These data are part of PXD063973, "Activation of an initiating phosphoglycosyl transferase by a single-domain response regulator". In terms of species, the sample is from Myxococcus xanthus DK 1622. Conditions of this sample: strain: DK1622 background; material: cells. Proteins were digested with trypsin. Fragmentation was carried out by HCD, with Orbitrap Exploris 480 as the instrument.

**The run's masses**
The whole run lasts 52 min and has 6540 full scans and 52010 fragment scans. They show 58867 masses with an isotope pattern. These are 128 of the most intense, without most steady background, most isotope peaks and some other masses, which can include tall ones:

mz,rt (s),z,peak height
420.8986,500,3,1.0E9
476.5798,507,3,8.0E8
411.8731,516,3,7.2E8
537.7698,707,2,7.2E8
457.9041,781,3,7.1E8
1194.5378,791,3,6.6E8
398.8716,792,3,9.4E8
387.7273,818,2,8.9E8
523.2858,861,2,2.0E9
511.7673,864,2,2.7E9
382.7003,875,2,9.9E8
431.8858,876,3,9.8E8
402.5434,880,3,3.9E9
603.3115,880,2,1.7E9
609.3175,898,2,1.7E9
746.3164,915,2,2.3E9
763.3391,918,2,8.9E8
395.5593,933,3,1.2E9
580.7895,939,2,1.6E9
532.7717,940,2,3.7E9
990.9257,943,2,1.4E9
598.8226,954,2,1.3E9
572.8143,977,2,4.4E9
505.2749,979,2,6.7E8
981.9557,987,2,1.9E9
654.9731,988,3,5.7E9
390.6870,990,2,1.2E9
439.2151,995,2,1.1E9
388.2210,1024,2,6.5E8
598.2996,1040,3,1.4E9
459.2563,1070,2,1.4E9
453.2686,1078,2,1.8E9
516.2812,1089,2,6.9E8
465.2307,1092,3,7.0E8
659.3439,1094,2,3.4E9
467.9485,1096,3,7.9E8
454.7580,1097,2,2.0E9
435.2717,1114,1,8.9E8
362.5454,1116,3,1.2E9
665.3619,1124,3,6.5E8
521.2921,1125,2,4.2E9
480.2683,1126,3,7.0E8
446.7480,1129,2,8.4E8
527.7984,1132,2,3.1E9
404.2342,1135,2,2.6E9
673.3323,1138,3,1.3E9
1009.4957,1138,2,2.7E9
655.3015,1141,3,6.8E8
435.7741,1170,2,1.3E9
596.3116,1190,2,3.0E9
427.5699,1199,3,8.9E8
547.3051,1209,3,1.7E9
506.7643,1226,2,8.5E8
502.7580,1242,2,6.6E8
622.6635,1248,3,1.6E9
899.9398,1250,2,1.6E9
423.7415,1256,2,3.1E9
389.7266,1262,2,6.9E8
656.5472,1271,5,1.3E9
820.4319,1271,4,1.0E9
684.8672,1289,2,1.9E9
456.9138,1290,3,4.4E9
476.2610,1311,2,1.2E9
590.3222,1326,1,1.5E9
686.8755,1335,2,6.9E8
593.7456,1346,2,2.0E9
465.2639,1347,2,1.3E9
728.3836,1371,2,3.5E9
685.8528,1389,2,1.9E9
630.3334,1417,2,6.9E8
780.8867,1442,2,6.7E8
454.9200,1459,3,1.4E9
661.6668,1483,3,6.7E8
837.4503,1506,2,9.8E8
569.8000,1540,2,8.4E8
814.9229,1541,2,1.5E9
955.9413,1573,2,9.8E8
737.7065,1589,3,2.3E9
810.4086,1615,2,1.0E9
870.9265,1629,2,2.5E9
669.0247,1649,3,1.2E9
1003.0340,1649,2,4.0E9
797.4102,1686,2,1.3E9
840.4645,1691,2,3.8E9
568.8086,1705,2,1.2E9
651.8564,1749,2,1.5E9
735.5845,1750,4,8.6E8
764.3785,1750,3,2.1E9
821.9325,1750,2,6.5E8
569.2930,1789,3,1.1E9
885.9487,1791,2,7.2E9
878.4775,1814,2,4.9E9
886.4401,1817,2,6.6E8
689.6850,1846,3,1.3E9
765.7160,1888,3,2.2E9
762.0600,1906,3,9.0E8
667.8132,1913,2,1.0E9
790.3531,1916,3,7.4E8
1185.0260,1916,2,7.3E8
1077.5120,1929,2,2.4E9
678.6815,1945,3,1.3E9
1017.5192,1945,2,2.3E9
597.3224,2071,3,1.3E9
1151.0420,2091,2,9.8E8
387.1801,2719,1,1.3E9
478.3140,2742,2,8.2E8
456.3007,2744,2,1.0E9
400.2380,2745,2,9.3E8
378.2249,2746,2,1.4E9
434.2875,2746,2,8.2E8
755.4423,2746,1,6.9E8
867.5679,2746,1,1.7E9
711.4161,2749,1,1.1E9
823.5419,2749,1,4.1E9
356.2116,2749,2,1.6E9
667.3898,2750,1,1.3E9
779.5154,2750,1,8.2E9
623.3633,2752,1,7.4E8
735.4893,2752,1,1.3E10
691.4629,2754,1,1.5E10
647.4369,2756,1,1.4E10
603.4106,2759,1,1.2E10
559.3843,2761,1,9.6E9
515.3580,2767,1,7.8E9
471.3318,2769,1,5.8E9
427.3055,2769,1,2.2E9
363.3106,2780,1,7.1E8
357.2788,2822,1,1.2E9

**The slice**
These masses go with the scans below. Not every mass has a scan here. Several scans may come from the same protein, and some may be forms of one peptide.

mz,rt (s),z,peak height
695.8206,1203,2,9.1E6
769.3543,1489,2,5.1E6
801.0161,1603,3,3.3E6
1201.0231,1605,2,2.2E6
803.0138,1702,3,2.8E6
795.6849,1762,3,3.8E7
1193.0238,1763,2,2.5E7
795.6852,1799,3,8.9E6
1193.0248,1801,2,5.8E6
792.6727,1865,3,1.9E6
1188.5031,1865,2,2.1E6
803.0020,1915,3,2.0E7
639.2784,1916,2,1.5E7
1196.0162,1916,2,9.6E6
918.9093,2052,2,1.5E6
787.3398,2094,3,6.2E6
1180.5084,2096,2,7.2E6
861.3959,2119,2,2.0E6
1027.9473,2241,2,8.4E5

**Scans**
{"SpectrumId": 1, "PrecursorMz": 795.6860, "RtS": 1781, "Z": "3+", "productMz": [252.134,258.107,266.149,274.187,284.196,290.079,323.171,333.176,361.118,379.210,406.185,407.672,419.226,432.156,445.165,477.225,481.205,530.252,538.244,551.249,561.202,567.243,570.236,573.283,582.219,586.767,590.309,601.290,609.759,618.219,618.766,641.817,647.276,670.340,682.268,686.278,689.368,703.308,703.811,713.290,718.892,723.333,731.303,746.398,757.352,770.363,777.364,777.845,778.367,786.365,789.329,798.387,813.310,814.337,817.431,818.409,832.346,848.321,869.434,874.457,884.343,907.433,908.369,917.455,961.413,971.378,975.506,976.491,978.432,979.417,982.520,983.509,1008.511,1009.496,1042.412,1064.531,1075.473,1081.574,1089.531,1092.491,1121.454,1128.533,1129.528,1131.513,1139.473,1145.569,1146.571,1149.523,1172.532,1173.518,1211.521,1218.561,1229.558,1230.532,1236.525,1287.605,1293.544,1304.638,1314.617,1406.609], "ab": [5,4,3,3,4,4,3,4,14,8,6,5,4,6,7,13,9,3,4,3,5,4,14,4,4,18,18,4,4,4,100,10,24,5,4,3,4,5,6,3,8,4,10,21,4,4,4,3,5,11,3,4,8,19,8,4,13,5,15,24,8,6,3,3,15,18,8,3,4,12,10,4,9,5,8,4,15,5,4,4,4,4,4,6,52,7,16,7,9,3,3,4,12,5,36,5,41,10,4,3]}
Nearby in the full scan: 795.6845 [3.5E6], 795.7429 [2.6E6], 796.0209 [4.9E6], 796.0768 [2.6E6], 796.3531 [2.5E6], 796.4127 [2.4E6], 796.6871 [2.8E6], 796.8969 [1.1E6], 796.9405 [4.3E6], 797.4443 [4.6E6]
Peptide: AC[Carbamidomethyl]EAEGLTFIGPPASAMDSM[Oxidation]GEK, probability 0.98
Protein: Propionyl-CoA carboxylase, alpha subunit (pccA, Q1DDA2)
Fragment ions: int GPP = 252.134; int AEG = 258.107; int PPA = 266.149; int C[Carbamidomethyl]E = 290.079; int GPPA = 323.171; y3+ = 333.176; b3+ = 361.118; int GLTF = 419.226; b4+ = 432.156; b5+ = 561.202; y5+ = 567.243; y11++ = 570.236; y12-CH4SO++ = 586.767; y12-H2O++ = 609.759; b6+ = 618.219; y12++ = 618.766; y13++ = 647.276; y6+ = 682.268; a7+ = 703.308; y14++ = 703.811; b7-H2O+ = 713.290; b7+ = 731.303; y15++ = 777.364; y7+ = 813.310; b8-H2O+ = 814.337; b8+ = 832.346; y8+ = 884.343; b9-H2O+ = 961.413; y9+ = 971.378; b9+ = 979.417; y10+ = 1042.412; y11-CH4SO+ = 1075.473; b10+ = 1092.491; y11-H2O+ = 1121.454; b11-H2O+ = 1131.513; y11+ = 1139.473; b11+ = 1149.523; y12+ = 1236.525; y13+ = 1293.544; y14+ = 1406.609
Apparently also in the isolation window: LVAEGEAQALVSAGNTGAGVLAC[Carbamidomethyl]AR/3 at m/z 795.74, with b3+ = 284.196; y3+ = 406.185; y4+ = 477.225; y5+ = 590.309; b7+ = 670.340; y7+ = 746.398; y8+ = 817.431; b9+ = 869.434; y9+ = 874.457; y10+ = 975.506; b10+ = 982.520; y12+ = 1146.571; y14+ = 1304.638

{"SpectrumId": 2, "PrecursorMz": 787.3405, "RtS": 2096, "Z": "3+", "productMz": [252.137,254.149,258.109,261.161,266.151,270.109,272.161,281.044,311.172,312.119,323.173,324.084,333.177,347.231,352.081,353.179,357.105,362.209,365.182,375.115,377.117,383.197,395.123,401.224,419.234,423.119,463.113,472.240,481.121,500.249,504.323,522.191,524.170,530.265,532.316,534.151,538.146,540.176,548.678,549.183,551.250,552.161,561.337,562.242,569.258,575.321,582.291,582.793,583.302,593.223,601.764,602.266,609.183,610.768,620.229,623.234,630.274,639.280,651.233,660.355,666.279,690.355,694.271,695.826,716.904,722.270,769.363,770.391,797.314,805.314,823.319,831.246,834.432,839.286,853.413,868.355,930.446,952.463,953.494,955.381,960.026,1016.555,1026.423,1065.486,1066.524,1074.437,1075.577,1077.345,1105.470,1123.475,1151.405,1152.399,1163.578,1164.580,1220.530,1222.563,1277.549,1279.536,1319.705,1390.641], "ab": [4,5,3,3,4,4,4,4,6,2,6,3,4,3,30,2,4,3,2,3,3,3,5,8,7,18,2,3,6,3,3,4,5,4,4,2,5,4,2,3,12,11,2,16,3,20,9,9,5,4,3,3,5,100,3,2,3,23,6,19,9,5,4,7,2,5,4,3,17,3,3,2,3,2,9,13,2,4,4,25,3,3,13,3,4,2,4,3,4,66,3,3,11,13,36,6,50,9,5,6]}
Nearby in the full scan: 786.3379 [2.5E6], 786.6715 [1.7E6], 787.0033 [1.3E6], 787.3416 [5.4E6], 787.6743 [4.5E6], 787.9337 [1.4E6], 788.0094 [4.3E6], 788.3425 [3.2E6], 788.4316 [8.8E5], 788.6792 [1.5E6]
Peptide: AC[Trioxidation]EAEGLTFIGPPASAMDSMGEK, probability 0.85
Protein: Propionyl-CoA carboxylase, alpha subunit (pccA, Q1DDA2)
Fragment ions: int GPP = 252.137; int GLT-H2O = 254.149; int AEG = 258.109; int FI = 261.161; int PPA = 266.151; int GLT = 272.161; int C[Trioxidation]E = 281.044; int GPPA = 323.173; a3+ = 324.084; y3+ = 333.177; b3+ = 352.081; int LTF = 362.209; a4+ = 395.123; b4+ = 423.119; int C[Trioxidation]EAE = 481.121; a5+ = 524.170; b5-H2O+ = 534.151; y5+ = 551.250; b5+ = 552.161; y11++ = 562.242; y12-H2O++ = 601.764; y12-H2O++ isotope = 602.266; b6+ = 609.183; y12++ = 610.768; y13-H2O++ = 630.274; y13++ = 639.280; y6+ = 666.279; a7+ = 694.271; y14++ = 695.826; b7+ = 722.270; y15++ = 769.363; y7+ = 797.314; b8+ = 823.319; y8+ = 868.355; y9+ = 955.381; y10+ = 1026.423; y11-H2O+ = 1105.470; y11+ = 1123.475; y12+ = 1220.530; y13+ = 1277.549; y14+ = 1390.641

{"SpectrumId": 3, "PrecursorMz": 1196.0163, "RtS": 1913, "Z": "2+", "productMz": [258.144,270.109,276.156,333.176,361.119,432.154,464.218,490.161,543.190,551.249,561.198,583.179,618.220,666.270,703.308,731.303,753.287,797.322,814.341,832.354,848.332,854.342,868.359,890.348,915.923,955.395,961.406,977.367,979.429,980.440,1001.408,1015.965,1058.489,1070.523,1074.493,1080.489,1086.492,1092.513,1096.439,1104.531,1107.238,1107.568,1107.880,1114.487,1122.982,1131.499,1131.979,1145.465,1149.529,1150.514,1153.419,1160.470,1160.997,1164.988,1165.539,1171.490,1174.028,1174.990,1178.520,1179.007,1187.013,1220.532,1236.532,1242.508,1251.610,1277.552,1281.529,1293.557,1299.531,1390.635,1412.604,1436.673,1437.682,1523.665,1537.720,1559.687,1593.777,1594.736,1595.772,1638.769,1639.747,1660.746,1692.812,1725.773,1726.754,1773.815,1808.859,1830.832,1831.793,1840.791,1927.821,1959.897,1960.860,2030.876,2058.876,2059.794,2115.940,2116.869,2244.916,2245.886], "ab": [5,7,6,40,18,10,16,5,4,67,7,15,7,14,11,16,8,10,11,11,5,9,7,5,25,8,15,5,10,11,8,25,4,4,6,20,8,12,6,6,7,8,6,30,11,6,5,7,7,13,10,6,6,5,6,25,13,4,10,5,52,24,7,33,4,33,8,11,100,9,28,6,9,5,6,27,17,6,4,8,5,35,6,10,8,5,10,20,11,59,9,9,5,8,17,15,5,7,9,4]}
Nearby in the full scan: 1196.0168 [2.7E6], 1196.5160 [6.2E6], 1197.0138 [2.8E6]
Peptide: unknown

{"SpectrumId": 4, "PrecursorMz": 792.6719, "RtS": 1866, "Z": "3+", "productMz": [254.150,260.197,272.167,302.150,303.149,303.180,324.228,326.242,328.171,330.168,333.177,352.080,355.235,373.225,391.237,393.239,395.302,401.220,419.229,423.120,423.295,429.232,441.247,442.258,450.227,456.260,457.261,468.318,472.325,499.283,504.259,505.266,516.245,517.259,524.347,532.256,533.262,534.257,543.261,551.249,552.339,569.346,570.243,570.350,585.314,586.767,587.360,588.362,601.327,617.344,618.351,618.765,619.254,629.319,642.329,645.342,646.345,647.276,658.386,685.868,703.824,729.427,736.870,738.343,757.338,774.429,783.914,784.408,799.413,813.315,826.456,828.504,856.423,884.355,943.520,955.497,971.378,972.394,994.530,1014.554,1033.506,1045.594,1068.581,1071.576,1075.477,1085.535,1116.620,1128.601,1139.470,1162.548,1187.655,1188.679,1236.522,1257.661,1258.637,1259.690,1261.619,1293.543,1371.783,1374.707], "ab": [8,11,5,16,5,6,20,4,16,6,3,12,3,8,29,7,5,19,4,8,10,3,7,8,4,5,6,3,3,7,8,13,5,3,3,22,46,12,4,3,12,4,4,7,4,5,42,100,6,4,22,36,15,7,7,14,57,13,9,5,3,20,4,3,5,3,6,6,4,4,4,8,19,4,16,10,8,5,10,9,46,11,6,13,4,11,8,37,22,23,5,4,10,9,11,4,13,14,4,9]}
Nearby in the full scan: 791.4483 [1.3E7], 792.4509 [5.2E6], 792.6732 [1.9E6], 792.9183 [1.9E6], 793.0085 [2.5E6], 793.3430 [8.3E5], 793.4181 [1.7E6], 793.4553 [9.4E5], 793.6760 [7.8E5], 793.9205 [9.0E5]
Peptide: AC[Trioxidation]EAEGLTFIGPPASAM[Oxidation]DSMGEK, probability 0.35
Protein: Propionyl-CoA carboxylase, alpha subunit (pccA, Q1DDA2), if the peptide is right
Fragment ions: y3+ = 333.177; b3+ = 352.080; b4+ = 423.120; y5+ = 551.249; y11++ = 570.243; y12-CH4SO++ = 586.767; y12++ = 618.765; y13++ = 647.276; y14++ = 703.824; y7+ = 813.315; y8+ = 884.355; y9+ = 971.378; y11-CH4SO+ = 1075.477; y11+ = 1139.470; y12+ = 1236.522; y13+ = 1293.543

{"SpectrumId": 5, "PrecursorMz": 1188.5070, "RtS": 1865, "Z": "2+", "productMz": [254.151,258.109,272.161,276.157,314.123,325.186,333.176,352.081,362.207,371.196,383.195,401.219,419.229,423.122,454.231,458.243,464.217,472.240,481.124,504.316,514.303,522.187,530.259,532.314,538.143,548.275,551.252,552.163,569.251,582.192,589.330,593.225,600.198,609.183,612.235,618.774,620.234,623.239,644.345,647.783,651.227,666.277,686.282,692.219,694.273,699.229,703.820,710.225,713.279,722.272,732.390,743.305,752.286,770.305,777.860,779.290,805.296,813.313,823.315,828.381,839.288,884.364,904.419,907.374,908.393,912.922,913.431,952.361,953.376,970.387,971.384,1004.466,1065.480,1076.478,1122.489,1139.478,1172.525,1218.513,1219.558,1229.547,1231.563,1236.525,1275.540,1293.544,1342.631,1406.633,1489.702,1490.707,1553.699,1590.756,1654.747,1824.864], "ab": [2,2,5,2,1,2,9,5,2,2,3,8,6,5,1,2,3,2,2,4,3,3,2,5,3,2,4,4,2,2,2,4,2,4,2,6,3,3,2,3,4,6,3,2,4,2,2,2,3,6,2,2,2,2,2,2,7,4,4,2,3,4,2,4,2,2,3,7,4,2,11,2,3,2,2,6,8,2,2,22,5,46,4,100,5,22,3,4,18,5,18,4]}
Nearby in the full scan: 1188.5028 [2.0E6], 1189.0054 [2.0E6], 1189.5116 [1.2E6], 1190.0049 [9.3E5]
Against scan 1, this peptide measures about 9.04 Da lighter. Shared peaks include that scan's y7+, y9+, y11+, y12+, y12++, y13+, y14+ and y14++. Shifted by that mass: that scan's b3+ to 352.081, b4+ to 423.122, b5+ to 552.163, b6+ to 609.183, b7+ to 722.272.
Peptide: AC[Trioxidation]EAEGLTFIGPPASAM[Oxidation]DSMGEK, probability 0.85
Protein: Propionyl-CoA carboxylase, alpha subunit (pccA, Q1DDA2)
Fragment ions: int GLT-H2O = 254.151; int AEG = 258.109; int GLT = 272.161; y2+ = 276.157; y3+ = 333.176; b3+ = 352.081; int LTF = 362.207; int AEGL = 371.196; int GLTF = 419.229; b4+ = 423.122; y4+ = 464.217; int C[Trioxidation]EAE = 481.124; y5+ = 551.252; b5+ = 552.163; b6+ = 609.183; y12++ = 618.774; y6+ = 666.277; a7+ = 694.273; y14++ = 703.820; b7+ = 722.272; b8-H2O+ = 805.296; y7+ = 813.313; b8+ = 823.315; y18-NH3++ = 904.419; y18++ = 912.922; y18++ isotope = 913.431; y9-H2O+ = 953.376; b9+ = 970.387; y9+ = 971.384; y20-NH3++ = 1004.466; b11-H2O+ = 1122.489; y11+ = 1139.478; y12-CH4SO+ = 1172.525; y12-H2O+ = 1218.513; y13-CH4SO+ = 1229.547; y12+ = 1236.525; y13-H2O+ = 1275.540; y13+ = 1293.544; y14-CH4SO+ = 1342.631; y14+ = 1406.633; y15-CH4SO+ = 1489.702; y15-CH4SO+ isotope = 1490.707; y15+ = 1553.699; y16-CH4SO+ = 1590.756; y16+ = 1654.747; y18+ = 1824.864

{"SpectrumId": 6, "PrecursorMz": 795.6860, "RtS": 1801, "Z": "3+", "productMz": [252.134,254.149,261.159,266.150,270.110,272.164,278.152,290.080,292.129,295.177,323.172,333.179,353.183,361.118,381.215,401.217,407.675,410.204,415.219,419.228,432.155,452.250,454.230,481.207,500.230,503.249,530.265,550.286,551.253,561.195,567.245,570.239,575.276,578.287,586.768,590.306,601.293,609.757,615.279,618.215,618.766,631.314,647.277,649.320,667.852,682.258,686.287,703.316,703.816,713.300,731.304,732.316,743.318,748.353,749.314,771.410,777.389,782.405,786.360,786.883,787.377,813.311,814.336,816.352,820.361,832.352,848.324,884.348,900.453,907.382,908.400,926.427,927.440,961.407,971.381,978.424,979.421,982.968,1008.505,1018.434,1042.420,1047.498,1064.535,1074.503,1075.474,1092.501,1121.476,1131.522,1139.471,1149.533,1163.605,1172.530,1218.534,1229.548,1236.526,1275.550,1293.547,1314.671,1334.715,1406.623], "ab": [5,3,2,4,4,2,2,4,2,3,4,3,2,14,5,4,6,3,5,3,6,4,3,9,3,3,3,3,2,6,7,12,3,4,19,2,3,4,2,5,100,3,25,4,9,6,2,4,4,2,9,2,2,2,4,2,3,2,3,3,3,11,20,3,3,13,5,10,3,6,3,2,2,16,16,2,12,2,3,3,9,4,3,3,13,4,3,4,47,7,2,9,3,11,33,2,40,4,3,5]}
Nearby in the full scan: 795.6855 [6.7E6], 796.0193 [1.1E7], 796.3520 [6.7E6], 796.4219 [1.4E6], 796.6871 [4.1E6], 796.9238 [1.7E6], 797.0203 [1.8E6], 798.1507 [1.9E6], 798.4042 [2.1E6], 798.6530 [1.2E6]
Same precursor as scan 1 and at about the same time. The peaks in common include scan 1's y11+, y11++, y12+, y12++, y13+, y13++, y14+ and y14++.
Peptide: AC[Carbamidomethyl]EAEGLTFIGPPASAMDSM[Oxidation]GEK, probability 0.98
Protein: Propionyl-CoA carboxylase, alpha subunit (pccA, Q1DDA2)
Fragment ions: int GPP = 252.134; int FI = 261.159; int PPA = 266.150; int C[Carbamidomethyl]E = 290.080; int GPPA = 323.172; y3+ = 333.179; int PPAS = 353.183; b3+ = 361.118; int GLTF = 419.228; b4+ = 432.155; y5-CH4SO+ = 503.249; b5+ = 561.195; y5+ = 567.245; y11++ = 570.239; y12-CH4SO++ = 586.768; y12-H2O++ = 609.757; y13-CH4SO++ = 615.279; b6+ = 618.215; y12++ = 618.766; y13++ = 647.277; y14++ = 703.816; b7-H2O+ = 713.300; b7+ = 731.304; y7-CH4SO+ = 749.314; y7+ = 813.311; b8-H2O+ = 814.336; b8+ = 832.352; y8+ = 884.348; y9-CH4SO+ = 907.382; b9-H2O+ = 961.407; y9+ = 971.381; y10-CH4SO+ = 978.424; b9+ = 979.421; y10+ = 1042.420; b10-H2O+ = 1074.503; y11-CH4SO+ = 1075.474; b10+ = 1092.501; b11-H2O+ = 1131.522; y11+ = 1139.471; b11+ = 1149.533; y12-CH4SO+ = 1172.530; y13-CH4SO+ = 1229.548; y12+ = 1236.526; y13+ = 1293.547; y14+ = 1406.623

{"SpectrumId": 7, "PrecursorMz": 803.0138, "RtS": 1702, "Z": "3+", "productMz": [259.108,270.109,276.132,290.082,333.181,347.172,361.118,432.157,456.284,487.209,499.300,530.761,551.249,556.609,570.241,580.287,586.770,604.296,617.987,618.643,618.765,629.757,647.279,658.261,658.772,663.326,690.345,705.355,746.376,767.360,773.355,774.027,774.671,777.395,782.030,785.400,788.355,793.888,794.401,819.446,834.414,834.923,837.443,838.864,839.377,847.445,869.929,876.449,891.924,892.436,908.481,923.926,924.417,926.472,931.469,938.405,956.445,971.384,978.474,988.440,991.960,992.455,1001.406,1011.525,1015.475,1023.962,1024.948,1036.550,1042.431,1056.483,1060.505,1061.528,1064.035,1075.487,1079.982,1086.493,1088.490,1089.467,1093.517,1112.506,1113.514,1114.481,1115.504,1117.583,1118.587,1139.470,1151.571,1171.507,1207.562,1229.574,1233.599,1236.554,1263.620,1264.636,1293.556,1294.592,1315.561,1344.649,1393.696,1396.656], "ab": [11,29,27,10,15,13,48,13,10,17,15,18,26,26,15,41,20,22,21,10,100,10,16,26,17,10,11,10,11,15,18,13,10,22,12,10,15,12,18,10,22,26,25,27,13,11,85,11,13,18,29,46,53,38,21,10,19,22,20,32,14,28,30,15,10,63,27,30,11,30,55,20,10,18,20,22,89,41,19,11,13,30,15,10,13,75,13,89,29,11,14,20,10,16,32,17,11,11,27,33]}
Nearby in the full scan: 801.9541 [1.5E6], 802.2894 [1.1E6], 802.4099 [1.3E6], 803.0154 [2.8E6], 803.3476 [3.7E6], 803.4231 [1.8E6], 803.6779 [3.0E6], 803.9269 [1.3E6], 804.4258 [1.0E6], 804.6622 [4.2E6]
Peptide: unidentified

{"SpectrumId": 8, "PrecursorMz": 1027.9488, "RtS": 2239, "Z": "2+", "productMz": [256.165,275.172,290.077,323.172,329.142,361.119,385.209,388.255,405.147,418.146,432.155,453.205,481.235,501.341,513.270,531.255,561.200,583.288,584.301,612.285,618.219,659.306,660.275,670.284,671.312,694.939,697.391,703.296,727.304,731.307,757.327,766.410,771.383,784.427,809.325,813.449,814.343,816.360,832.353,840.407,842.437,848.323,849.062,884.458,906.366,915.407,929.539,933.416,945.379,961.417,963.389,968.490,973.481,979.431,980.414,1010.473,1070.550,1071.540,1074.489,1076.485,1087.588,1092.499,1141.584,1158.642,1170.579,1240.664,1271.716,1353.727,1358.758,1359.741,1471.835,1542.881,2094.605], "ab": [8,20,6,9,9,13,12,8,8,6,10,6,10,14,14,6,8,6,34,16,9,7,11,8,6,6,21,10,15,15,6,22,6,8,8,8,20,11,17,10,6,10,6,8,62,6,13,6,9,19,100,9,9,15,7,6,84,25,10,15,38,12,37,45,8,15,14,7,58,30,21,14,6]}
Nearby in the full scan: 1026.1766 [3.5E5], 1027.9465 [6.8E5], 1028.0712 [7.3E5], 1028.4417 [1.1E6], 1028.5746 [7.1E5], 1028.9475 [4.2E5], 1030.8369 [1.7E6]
Relative to scan 1, this peptide measures about 330.15 Da lighter. Shared peaks include scan 1's b3+, b4+, b5+, b6+, b7+, b8+, b9+ and b10+. Shifted by that mass: that scan's y11+ to 809.325 (y8+ here), y12+ to 906.366 (y9+ here), y13+ to 963.389 (y10+ here).
Peptide: AC[Carbamidomethyl]EAEGLTFIGPPASAMDSM, probability 0.99
Protein: Propionyl-CoA carboxylase, alpha subunit (pccA, Q1DDA2)
Fragment ions: int GPPA = 323.172; b3+ = 361.119; int SAMD = 405.147; b4+ = 432.155; b5+ = 561.200; b6+ = 618.219; b7+ = 731.307; y8+ = 809.325; b8-H2O+ = 814.343; b8+ = 832.353; y9+ = 906.366; y10-H2O+ = 945.379; b9-H2O+ = 961.417; y10+ = 963.389; b9+ = 979.431; b10-H2O+ = 1074.489; y11+ = 1076.485; b10+ = 1092.499

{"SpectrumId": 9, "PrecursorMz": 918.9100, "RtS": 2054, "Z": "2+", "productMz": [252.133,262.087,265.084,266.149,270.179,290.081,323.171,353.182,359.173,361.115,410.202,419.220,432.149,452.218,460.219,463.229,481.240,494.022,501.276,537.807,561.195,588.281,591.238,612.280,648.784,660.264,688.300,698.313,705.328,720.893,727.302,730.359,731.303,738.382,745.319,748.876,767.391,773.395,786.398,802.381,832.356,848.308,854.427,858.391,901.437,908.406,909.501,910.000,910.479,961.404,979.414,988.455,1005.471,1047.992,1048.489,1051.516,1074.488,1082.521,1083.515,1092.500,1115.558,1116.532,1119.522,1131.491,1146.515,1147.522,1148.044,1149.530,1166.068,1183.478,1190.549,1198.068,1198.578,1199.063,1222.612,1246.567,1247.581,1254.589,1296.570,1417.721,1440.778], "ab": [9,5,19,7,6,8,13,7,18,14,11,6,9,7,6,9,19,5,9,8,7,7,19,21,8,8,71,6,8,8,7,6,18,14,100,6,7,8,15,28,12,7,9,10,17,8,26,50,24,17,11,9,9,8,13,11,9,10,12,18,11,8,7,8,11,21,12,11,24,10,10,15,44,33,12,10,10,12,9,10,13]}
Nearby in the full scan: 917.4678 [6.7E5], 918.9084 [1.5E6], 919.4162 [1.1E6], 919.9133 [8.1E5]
Relative to scan 8, this peptide measures about 218.08 Da lighter. Recurring here: that scan's b3+, b4+, b5+, b7+, b8+, b9+ and b10+. Moved by the same mass: that scan's y8+ to 591.238 (y6+ here), y9+ to 688.300 (y7+ here), y10+ to 745.319 (y8+ here), y11+ to 858.391 (y9+ here).
Peptide: AC[Carbamidomethyl]EAEGLTFIGPPASAMD, probability 0.99
Protein: Propionyl-CoA carboxylase, alpha subunit (pccA, Q1DDA2)
Fragment ions: int GPP = 252.133; y2+ = 265.084; int PPA = 266.149; int GPPA = 323.171; int PPAS = 353.182; b3+ = 361.115; b4+ = 432.149; b5+ = 561.195; y6+ = 591.238; y7+ = 688.300; y8-H2O+ = 727.302; b7+ = 731.303; y8+ = 745.319; b8+ = 832.356; y9+ = 858.391; b9-H2O+ = 961.404; b9+ = 979.414; y10+ = 1005.471; b10-H2O+ = 1074.488; b10+ = 1092.500; b11+ = 1149.530; b12+ = 1246.567; b12+ isotope = 1247.581

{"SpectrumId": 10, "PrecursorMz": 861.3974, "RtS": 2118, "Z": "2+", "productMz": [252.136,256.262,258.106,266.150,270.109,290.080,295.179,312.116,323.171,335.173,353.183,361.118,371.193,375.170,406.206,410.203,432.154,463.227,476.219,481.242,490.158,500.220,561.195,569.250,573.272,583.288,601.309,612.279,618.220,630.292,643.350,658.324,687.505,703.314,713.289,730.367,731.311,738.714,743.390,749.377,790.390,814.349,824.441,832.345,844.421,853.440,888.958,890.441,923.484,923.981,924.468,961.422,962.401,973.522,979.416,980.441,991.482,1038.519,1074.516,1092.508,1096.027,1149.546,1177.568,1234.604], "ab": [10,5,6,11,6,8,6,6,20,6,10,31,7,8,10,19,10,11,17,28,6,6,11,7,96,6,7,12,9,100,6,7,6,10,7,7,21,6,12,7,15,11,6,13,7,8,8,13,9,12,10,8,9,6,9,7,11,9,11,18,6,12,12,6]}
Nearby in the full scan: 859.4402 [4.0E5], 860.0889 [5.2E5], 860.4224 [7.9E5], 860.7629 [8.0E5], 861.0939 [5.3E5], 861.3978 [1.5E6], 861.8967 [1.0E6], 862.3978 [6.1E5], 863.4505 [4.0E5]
Against scan 9, this peptide measures about 115.03 Da lighter. The peaks in common include that scan's b3+, b4+, b5+, b7+, b8+, b9+, b10+ and b11+. Shifted by that mass: that scan's y6+ to 476.219 (y5+ here), y7+ to 573.272 (y6+ here), y8+ to 630.292 (y7+ here), y10+ to 890.441 (y9+ here).
Peptide: AC[Carbamidomethyl]EAEGLTFIGPPASAM, probability 0.99
Protein: Propionyl-CoA carboxylase, alpha subunit (pccA, Q1DDA2)
Fragment ions: int GPP = 252.136; int AEG = 258.106; int PPA = 266.150; int C[Carbamidomethyl]E = 290.080; int GPPA = 323.171; int PPAS = 353.183; b3+ = 361.118; int AEGL = 371.193; b4+ = 432.154; y5+ = 476.219; int C[Carbamidomethyl]EAE = 490.158; b5+ = 561.195; y6+ = 573.272; y7-H2O+ = 612.279; b6+ = 618.220; y7+ = 630.292; b7-H2O+ = 713.289; b7+ = 731.311; y8+ = 743.390; b8-H2O+ = 814.349; b8+ = 832.345; y9+ = 890.441; b9-H2O+ = 961.422; b9+ = 979.416; y10+ = 991.482; b10+ = 1092.508; b11+ = 1149.546

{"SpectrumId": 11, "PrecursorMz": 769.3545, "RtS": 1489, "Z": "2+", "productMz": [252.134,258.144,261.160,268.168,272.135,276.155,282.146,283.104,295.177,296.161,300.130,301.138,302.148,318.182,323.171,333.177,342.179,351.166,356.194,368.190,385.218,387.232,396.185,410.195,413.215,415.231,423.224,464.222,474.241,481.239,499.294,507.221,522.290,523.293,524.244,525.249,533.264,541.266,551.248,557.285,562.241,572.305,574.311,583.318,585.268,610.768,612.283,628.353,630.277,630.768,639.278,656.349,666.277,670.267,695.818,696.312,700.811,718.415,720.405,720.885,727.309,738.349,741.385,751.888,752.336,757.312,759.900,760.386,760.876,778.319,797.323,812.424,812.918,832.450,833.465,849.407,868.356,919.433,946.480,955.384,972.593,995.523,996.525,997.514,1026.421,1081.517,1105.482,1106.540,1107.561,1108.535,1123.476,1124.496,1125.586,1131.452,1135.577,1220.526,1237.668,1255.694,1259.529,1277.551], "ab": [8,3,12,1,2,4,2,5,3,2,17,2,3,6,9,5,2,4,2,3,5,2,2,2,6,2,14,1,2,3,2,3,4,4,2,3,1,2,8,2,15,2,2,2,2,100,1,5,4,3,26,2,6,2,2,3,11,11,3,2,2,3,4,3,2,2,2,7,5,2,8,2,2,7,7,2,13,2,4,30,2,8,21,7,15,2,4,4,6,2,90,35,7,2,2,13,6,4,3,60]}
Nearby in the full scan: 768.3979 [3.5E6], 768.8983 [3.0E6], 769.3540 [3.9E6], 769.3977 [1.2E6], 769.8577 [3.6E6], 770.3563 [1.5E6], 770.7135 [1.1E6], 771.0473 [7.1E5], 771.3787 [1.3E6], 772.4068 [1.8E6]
Compared with scan 2, this peptide measures about 822.31 Da lighter. Shared peaks include that scan's y10+, y11+, y11++, y12+, y12++, y13+, y13++ and y14++.
Peptide: FIGPPASAMDSMGEK, probability 0.99
Protein: Propionyl-CoA carboxylase, alpha subunit (pccA, Q1DDA2)
Fragment ions: int GPP = 252.134; y2-H2O+ = 258.144; b2+ = 261.160; int IGP = 268.168; y2+ = 276.155; b3+ = 318.182; int GPPA = 323.171; y3+ = 333.177; b4+ = 415.231; y4+ = 464.222; y5+ = 551.248; y11++ = 562.241; b6+ = 583.318; y12++ = 610.768; y13-H2O++ = 630.277; y13-NH3++ = 630.768; y13++ = 639.278; y6+ = 666.277; y14++ = 695.818; b8+ = 741.385; y7+ = 797.323; y8+ = 868.356; y9+ = 955.384; y10+ = 1026.421; y11+ = 1123.476; y12+ = 1220.526; y13-H2O+ = 1259.529; y13+ = 1277.551

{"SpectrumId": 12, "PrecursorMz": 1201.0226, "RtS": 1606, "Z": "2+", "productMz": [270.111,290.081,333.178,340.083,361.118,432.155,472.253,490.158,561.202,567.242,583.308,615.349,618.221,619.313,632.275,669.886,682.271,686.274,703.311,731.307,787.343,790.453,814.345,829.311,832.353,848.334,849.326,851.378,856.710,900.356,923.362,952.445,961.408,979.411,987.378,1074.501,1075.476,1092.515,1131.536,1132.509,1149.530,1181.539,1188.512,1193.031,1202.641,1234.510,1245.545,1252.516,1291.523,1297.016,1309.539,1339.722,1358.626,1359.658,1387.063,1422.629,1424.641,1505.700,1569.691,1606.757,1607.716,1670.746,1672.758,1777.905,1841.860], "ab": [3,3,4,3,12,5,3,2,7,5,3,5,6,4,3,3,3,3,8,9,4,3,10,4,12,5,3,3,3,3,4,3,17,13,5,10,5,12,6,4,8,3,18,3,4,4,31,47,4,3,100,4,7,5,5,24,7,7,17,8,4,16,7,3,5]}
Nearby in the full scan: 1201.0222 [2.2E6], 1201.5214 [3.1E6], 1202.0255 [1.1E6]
Compared with scan 1, the neutral mass is about 15.99 Da heavier. Shared peaks include that scan's b7+, b8+, b9+, b10+, b11+, y3+, y5+ and y6+. Shifted by that mass: that scan's y7+ to 829.311, y8+ to 900.356, y9+ to 987.378, y12+ to 1252.516, y13+ to 1309.539.
Peptide: AC[Carbamidomethyl]EAEGLTFIGPPASAM[Oxidation]DSM[Oxidation]GEK, probability 0.99
Protein: Propionyl-CoA carboxylase, alpha subunit (pccA, Q1DDA2)
Fragment ions: int C[Carbamidomethyl]E = 290.081; y3+ = 333.178; b3+ = 361.118; b4+ = 432.155; int C[Carbamidomethyl]EAE = 490.158; b5+ = 561.202; y5+ = 567.242; b6+ = 618.221; y6+ = 682.271; y14-NH3++ = 703.311; b7+ = 731.307; b8-H2O+ = 814.345; y7+ = 829.311; b8+ = 832.353; y8+ = 900.356; b9-H2O+ = 961.408; b9+ = 979.411; y9+ = 987.378; b10-H2O+ = 1074.501; b10+ = 1092.515; b11-H2O+ = 1131.536; b11+ = 1149.530; y12-H2O+ = 1234.510; y13-CH4SO+ = 1245.545; y12+ = 1252.516; y13-H2O+ = 1291.523; y13+ = 1309.539; y14-CH4SO+ = 1358.626; y14+ = 1422.629; y15-CH4SO+ = 1505.700; y15+ = 1569.691; y16+ = 1670.746

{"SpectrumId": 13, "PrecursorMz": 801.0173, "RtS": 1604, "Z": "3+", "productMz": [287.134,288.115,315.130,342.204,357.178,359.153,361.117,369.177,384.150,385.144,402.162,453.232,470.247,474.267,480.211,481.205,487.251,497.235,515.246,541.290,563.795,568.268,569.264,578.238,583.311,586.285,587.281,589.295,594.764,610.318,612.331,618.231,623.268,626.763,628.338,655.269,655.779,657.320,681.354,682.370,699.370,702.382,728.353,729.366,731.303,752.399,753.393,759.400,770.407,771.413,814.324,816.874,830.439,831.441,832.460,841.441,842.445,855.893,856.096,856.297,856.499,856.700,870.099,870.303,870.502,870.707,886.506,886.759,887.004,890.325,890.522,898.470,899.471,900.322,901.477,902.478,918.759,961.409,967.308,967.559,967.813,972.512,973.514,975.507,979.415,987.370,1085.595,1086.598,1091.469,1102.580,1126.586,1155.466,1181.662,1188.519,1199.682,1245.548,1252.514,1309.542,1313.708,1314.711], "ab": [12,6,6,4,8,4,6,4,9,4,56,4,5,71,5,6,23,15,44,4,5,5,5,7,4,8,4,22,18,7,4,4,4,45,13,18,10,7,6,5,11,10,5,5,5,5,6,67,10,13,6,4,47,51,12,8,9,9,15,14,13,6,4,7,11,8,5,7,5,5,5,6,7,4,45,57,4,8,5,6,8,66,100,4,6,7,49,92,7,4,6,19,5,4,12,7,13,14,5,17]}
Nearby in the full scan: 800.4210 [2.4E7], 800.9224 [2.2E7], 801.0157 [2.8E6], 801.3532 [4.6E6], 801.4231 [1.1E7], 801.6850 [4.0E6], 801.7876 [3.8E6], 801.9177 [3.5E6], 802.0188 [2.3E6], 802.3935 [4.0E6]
Same neutral mass as scan 12, at another charge and at about the same time. Recurring here: that scan's b3+, b7+, b9+, y9+, y12+ and y13+.
Peptide: AC[Carbamidomethyl]EAEGLTFIGPPASAM[Oxidation]DSM[Oxidation]GEK, probability 0.90
Protein: Propionyl-CoA carboxylase, alpha subunit (pccA, Q1DDA2)
Fragment ions: b3+ = 361.117; y4+ = 480.211; y11++ = 578.238; y12-CH4SO++ = 594.764; y12++ = 626.763; y13++ = 655.269; b7+ = 731.303; b8-H2O+ = 814.324; b9-H2O+ = 961.409; b9+ = 979.415; y9+ = 987.370; y11-CH4SO+ = 1091.469; y11+ = 1155.466; y12-CH4SO+ = 1188.519; y13-CH4SO+ = 1245.548; y12+ = 1252.514; y13+ = 1309.542
Apparently also in the isolation window: SAQDIIAAAGIDPTTR/2 at m/z 800.42, with b3+ = 287.134; b4+ = 402.162; y4+ = 474.267; b5+ = 515.246; y5+ = 589.295; b7+ = 699.370; y6+ = 702.382; y7+ = 759.400; b8+ = 770.407; y8+ = 830.439; b9+ = 841.441; y9+ = 901.477; y10+ = 972.512; y11+ = 1085.595; y13+ = 1313.708

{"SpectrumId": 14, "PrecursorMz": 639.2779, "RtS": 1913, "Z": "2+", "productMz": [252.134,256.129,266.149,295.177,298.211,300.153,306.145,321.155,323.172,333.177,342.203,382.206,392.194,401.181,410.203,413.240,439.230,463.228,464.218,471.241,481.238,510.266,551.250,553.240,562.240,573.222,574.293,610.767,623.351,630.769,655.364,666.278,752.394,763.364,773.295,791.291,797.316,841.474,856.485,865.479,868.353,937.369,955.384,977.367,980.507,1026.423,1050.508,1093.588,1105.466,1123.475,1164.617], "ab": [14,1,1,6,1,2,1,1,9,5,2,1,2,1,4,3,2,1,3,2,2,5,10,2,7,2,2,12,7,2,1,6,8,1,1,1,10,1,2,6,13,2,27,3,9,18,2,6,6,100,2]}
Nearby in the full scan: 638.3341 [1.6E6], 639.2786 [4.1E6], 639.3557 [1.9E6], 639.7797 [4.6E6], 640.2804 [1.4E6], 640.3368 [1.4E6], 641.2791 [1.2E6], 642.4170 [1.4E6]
Against scan 11, this peptide measures about 260.15 Da lighter. The peaks in common include scan 11's y6+, y7+, y8+, y9+, y10+, y11+, y11++ and y12++. Shifted by that mass: that scan's b6+ to 323.172 (b4+ here), b8+ to 481.238 (b6+ here).
Peptide: GPPASAMDSMGEK, probability 0.99
Protein: Propionyl-CoA carboxylase, alpha subunit (pccA, Q1DDA2)
Fragment ions: b3+ = 252.134; int PAS = 256.129; int PPA = 266.149; a4+ = 295.177; b4+ = 323.172; y3+ = 333.177; a5+ = 382.206; b5-H2O+ = 392.194; b5+ = 410.203; b6-H2O+ = 463.228; y4+ = 464.218; b6+ = 481.238; y5+ = 551.250; y11-H2O++ = 553.240; y11++ = 562.240; y12++ = 610.767; precursor-NH3++ = 630.769; y6+ = 666.278; y7+ = 797.316; y8+ = 868.353; y9-H2O+ = 937.369; y9+ = 955.384; y10+ = 1026.423; y11-H2O+ = 1105.466; y11+ = 1123.475

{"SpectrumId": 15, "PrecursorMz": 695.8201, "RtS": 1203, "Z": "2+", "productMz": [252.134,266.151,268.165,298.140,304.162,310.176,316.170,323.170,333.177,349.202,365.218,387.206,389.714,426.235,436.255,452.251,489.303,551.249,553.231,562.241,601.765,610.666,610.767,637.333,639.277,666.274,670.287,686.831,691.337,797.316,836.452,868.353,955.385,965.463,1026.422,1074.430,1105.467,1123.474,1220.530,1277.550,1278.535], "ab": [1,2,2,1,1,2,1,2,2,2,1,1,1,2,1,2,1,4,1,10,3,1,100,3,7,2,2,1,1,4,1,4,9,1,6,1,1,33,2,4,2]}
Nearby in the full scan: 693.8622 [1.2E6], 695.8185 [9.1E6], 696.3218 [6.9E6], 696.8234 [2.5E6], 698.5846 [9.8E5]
Compared with scan 14, the neutral mass is about 113.08 Da heavier. Recurring here: scan 14's y6+, y7+, y8+, y9+, y10+, y11+, y11++ and y12++. Shifted by that mass: that scan's b3+ to 365.218 (b4+ here), b4+ to 436.255 (b5+ here).
Peptide: IGPPASAMDSMGEK, probability 0.99
Protein: Propionyl-CoA carboxylase, alpha subunit (pccA, Q1DDA2)
Fragment ions: int GPP = 252.134; int PPA = 266.151; b3+ = 268.165; int GPPA = 323.170; y3+ = 333.177; b4+ = 365.218; b5+ = 436.255; y5+ = 551.249; y11-H2O++ = 553.231; y11++ = 562.241; y12-H2O++ = 601.765; y12++ = 610.767; y13++ = 639.277; y6+ = 666.274; y7+ = 797.316; y8+ = 868.353; y9+ = 955.385; y10+ = 1026.422; y11-H2O+ = 1105.467; y11+ = 1123.474; y12+ = 1220.530; y13+ = 1277.550

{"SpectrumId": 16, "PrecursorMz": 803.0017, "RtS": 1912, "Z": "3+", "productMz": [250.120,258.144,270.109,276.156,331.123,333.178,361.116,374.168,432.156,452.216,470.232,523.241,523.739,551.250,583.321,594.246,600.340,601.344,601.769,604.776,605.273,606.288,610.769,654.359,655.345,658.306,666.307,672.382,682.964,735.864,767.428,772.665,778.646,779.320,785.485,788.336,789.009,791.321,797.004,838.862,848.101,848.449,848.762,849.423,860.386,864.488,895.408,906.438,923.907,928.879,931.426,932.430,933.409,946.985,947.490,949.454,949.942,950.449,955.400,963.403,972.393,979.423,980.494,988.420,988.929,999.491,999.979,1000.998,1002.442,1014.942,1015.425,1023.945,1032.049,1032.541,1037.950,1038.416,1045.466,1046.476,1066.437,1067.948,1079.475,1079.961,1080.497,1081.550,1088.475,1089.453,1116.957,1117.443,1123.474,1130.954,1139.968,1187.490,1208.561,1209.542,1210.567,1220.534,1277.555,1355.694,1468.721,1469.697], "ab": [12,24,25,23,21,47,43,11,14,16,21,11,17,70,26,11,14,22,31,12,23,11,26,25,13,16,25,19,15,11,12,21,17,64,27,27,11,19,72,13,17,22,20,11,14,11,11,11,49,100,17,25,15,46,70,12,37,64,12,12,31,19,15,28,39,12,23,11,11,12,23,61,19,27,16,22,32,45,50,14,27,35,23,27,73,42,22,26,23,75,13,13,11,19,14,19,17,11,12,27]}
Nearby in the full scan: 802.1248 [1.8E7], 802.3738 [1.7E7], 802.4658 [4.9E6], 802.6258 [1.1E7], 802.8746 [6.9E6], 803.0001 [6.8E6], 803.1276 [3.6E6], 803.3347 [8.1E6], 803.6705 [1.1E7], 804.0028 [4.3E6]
Peptide: unknown

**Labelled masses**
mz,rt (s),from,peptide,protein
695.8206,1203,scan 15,IGPPASAMDSMGEK,pccA
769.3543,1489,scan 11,FIGPPASAMDSMGEK,pccA
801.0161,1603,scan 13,AC[Carbamidomethyl]EAEGLTFIGPPASAM[Oxidation]DSM[Oxidation]GEK,pccA
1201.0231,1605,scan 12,AC[Carbamidomethyl]EAEGLTFIGPPASAM[Oxidation]DSM[Oxidation]GEK,pccA
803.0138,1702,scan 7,unassigned,-
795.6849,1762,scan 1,AC[Carbamidomethyl]EAEGLTFIGPPASAMDSM[Oxidation]GEK,pccA
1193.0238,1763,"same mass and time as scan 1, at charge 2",AC[Carbamidomethyl]EAEGLTFIGPPASAMDSM[Oxidation]GEK,pccA
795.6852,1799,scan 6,AC[Carbamidomethyl]EAEGLTFIGPPASAMDSM[Oxidation]GEK,pccA
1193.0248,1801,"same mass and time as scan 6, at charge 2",AC[Carbamidomethyl]EAEGLTFIGPPASAMDSM[Oxidation]GEK,pccA
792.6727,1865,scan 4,AC[Trioxidation]EAEGLTFIGPPASAM[Oxidation]DSMGEK (only a guess),"pccA, if the peptide is right"
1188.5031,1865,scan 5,AC[Trioxidation]EAEGLTFIGPPASAM[Oxidation]DSMGEK,pccA
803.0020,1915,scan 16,unassigned,-
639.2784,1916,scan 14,GPPASAMDSMGEK,pccA
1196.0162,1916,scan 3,unassigned,-
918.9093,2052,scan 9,AC[Carbamidomethyl]EAEGLTFIGPPASAMD,pccA
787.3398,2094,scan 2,AC[Trioxidation]EAEGLTFIGPPASAMDSMGEK,pccA
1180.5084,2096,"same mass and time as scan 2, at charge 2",AC[Trioxidation]EAEGLTFIGPPASAMDSMGEK,pccA
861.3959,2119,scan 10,AC[Carbamidomethyl]EAEGLTFIGPPASAM,pccA
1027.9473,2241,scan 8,AC[Carbamidomethyl]EAEGLTFIGPPASAMDSM,pccA

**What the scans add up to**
- Scans 1, 2, 5, 6, 8, 9, 10, 11, 12, 13, 14 and 15: 7 peptides of Propionyl-CoA carboxylase, alpha subunit (pccA, Q1DDA2). These scans cover residues 96-118 of its 505 residues. Scan 4 may belong here too.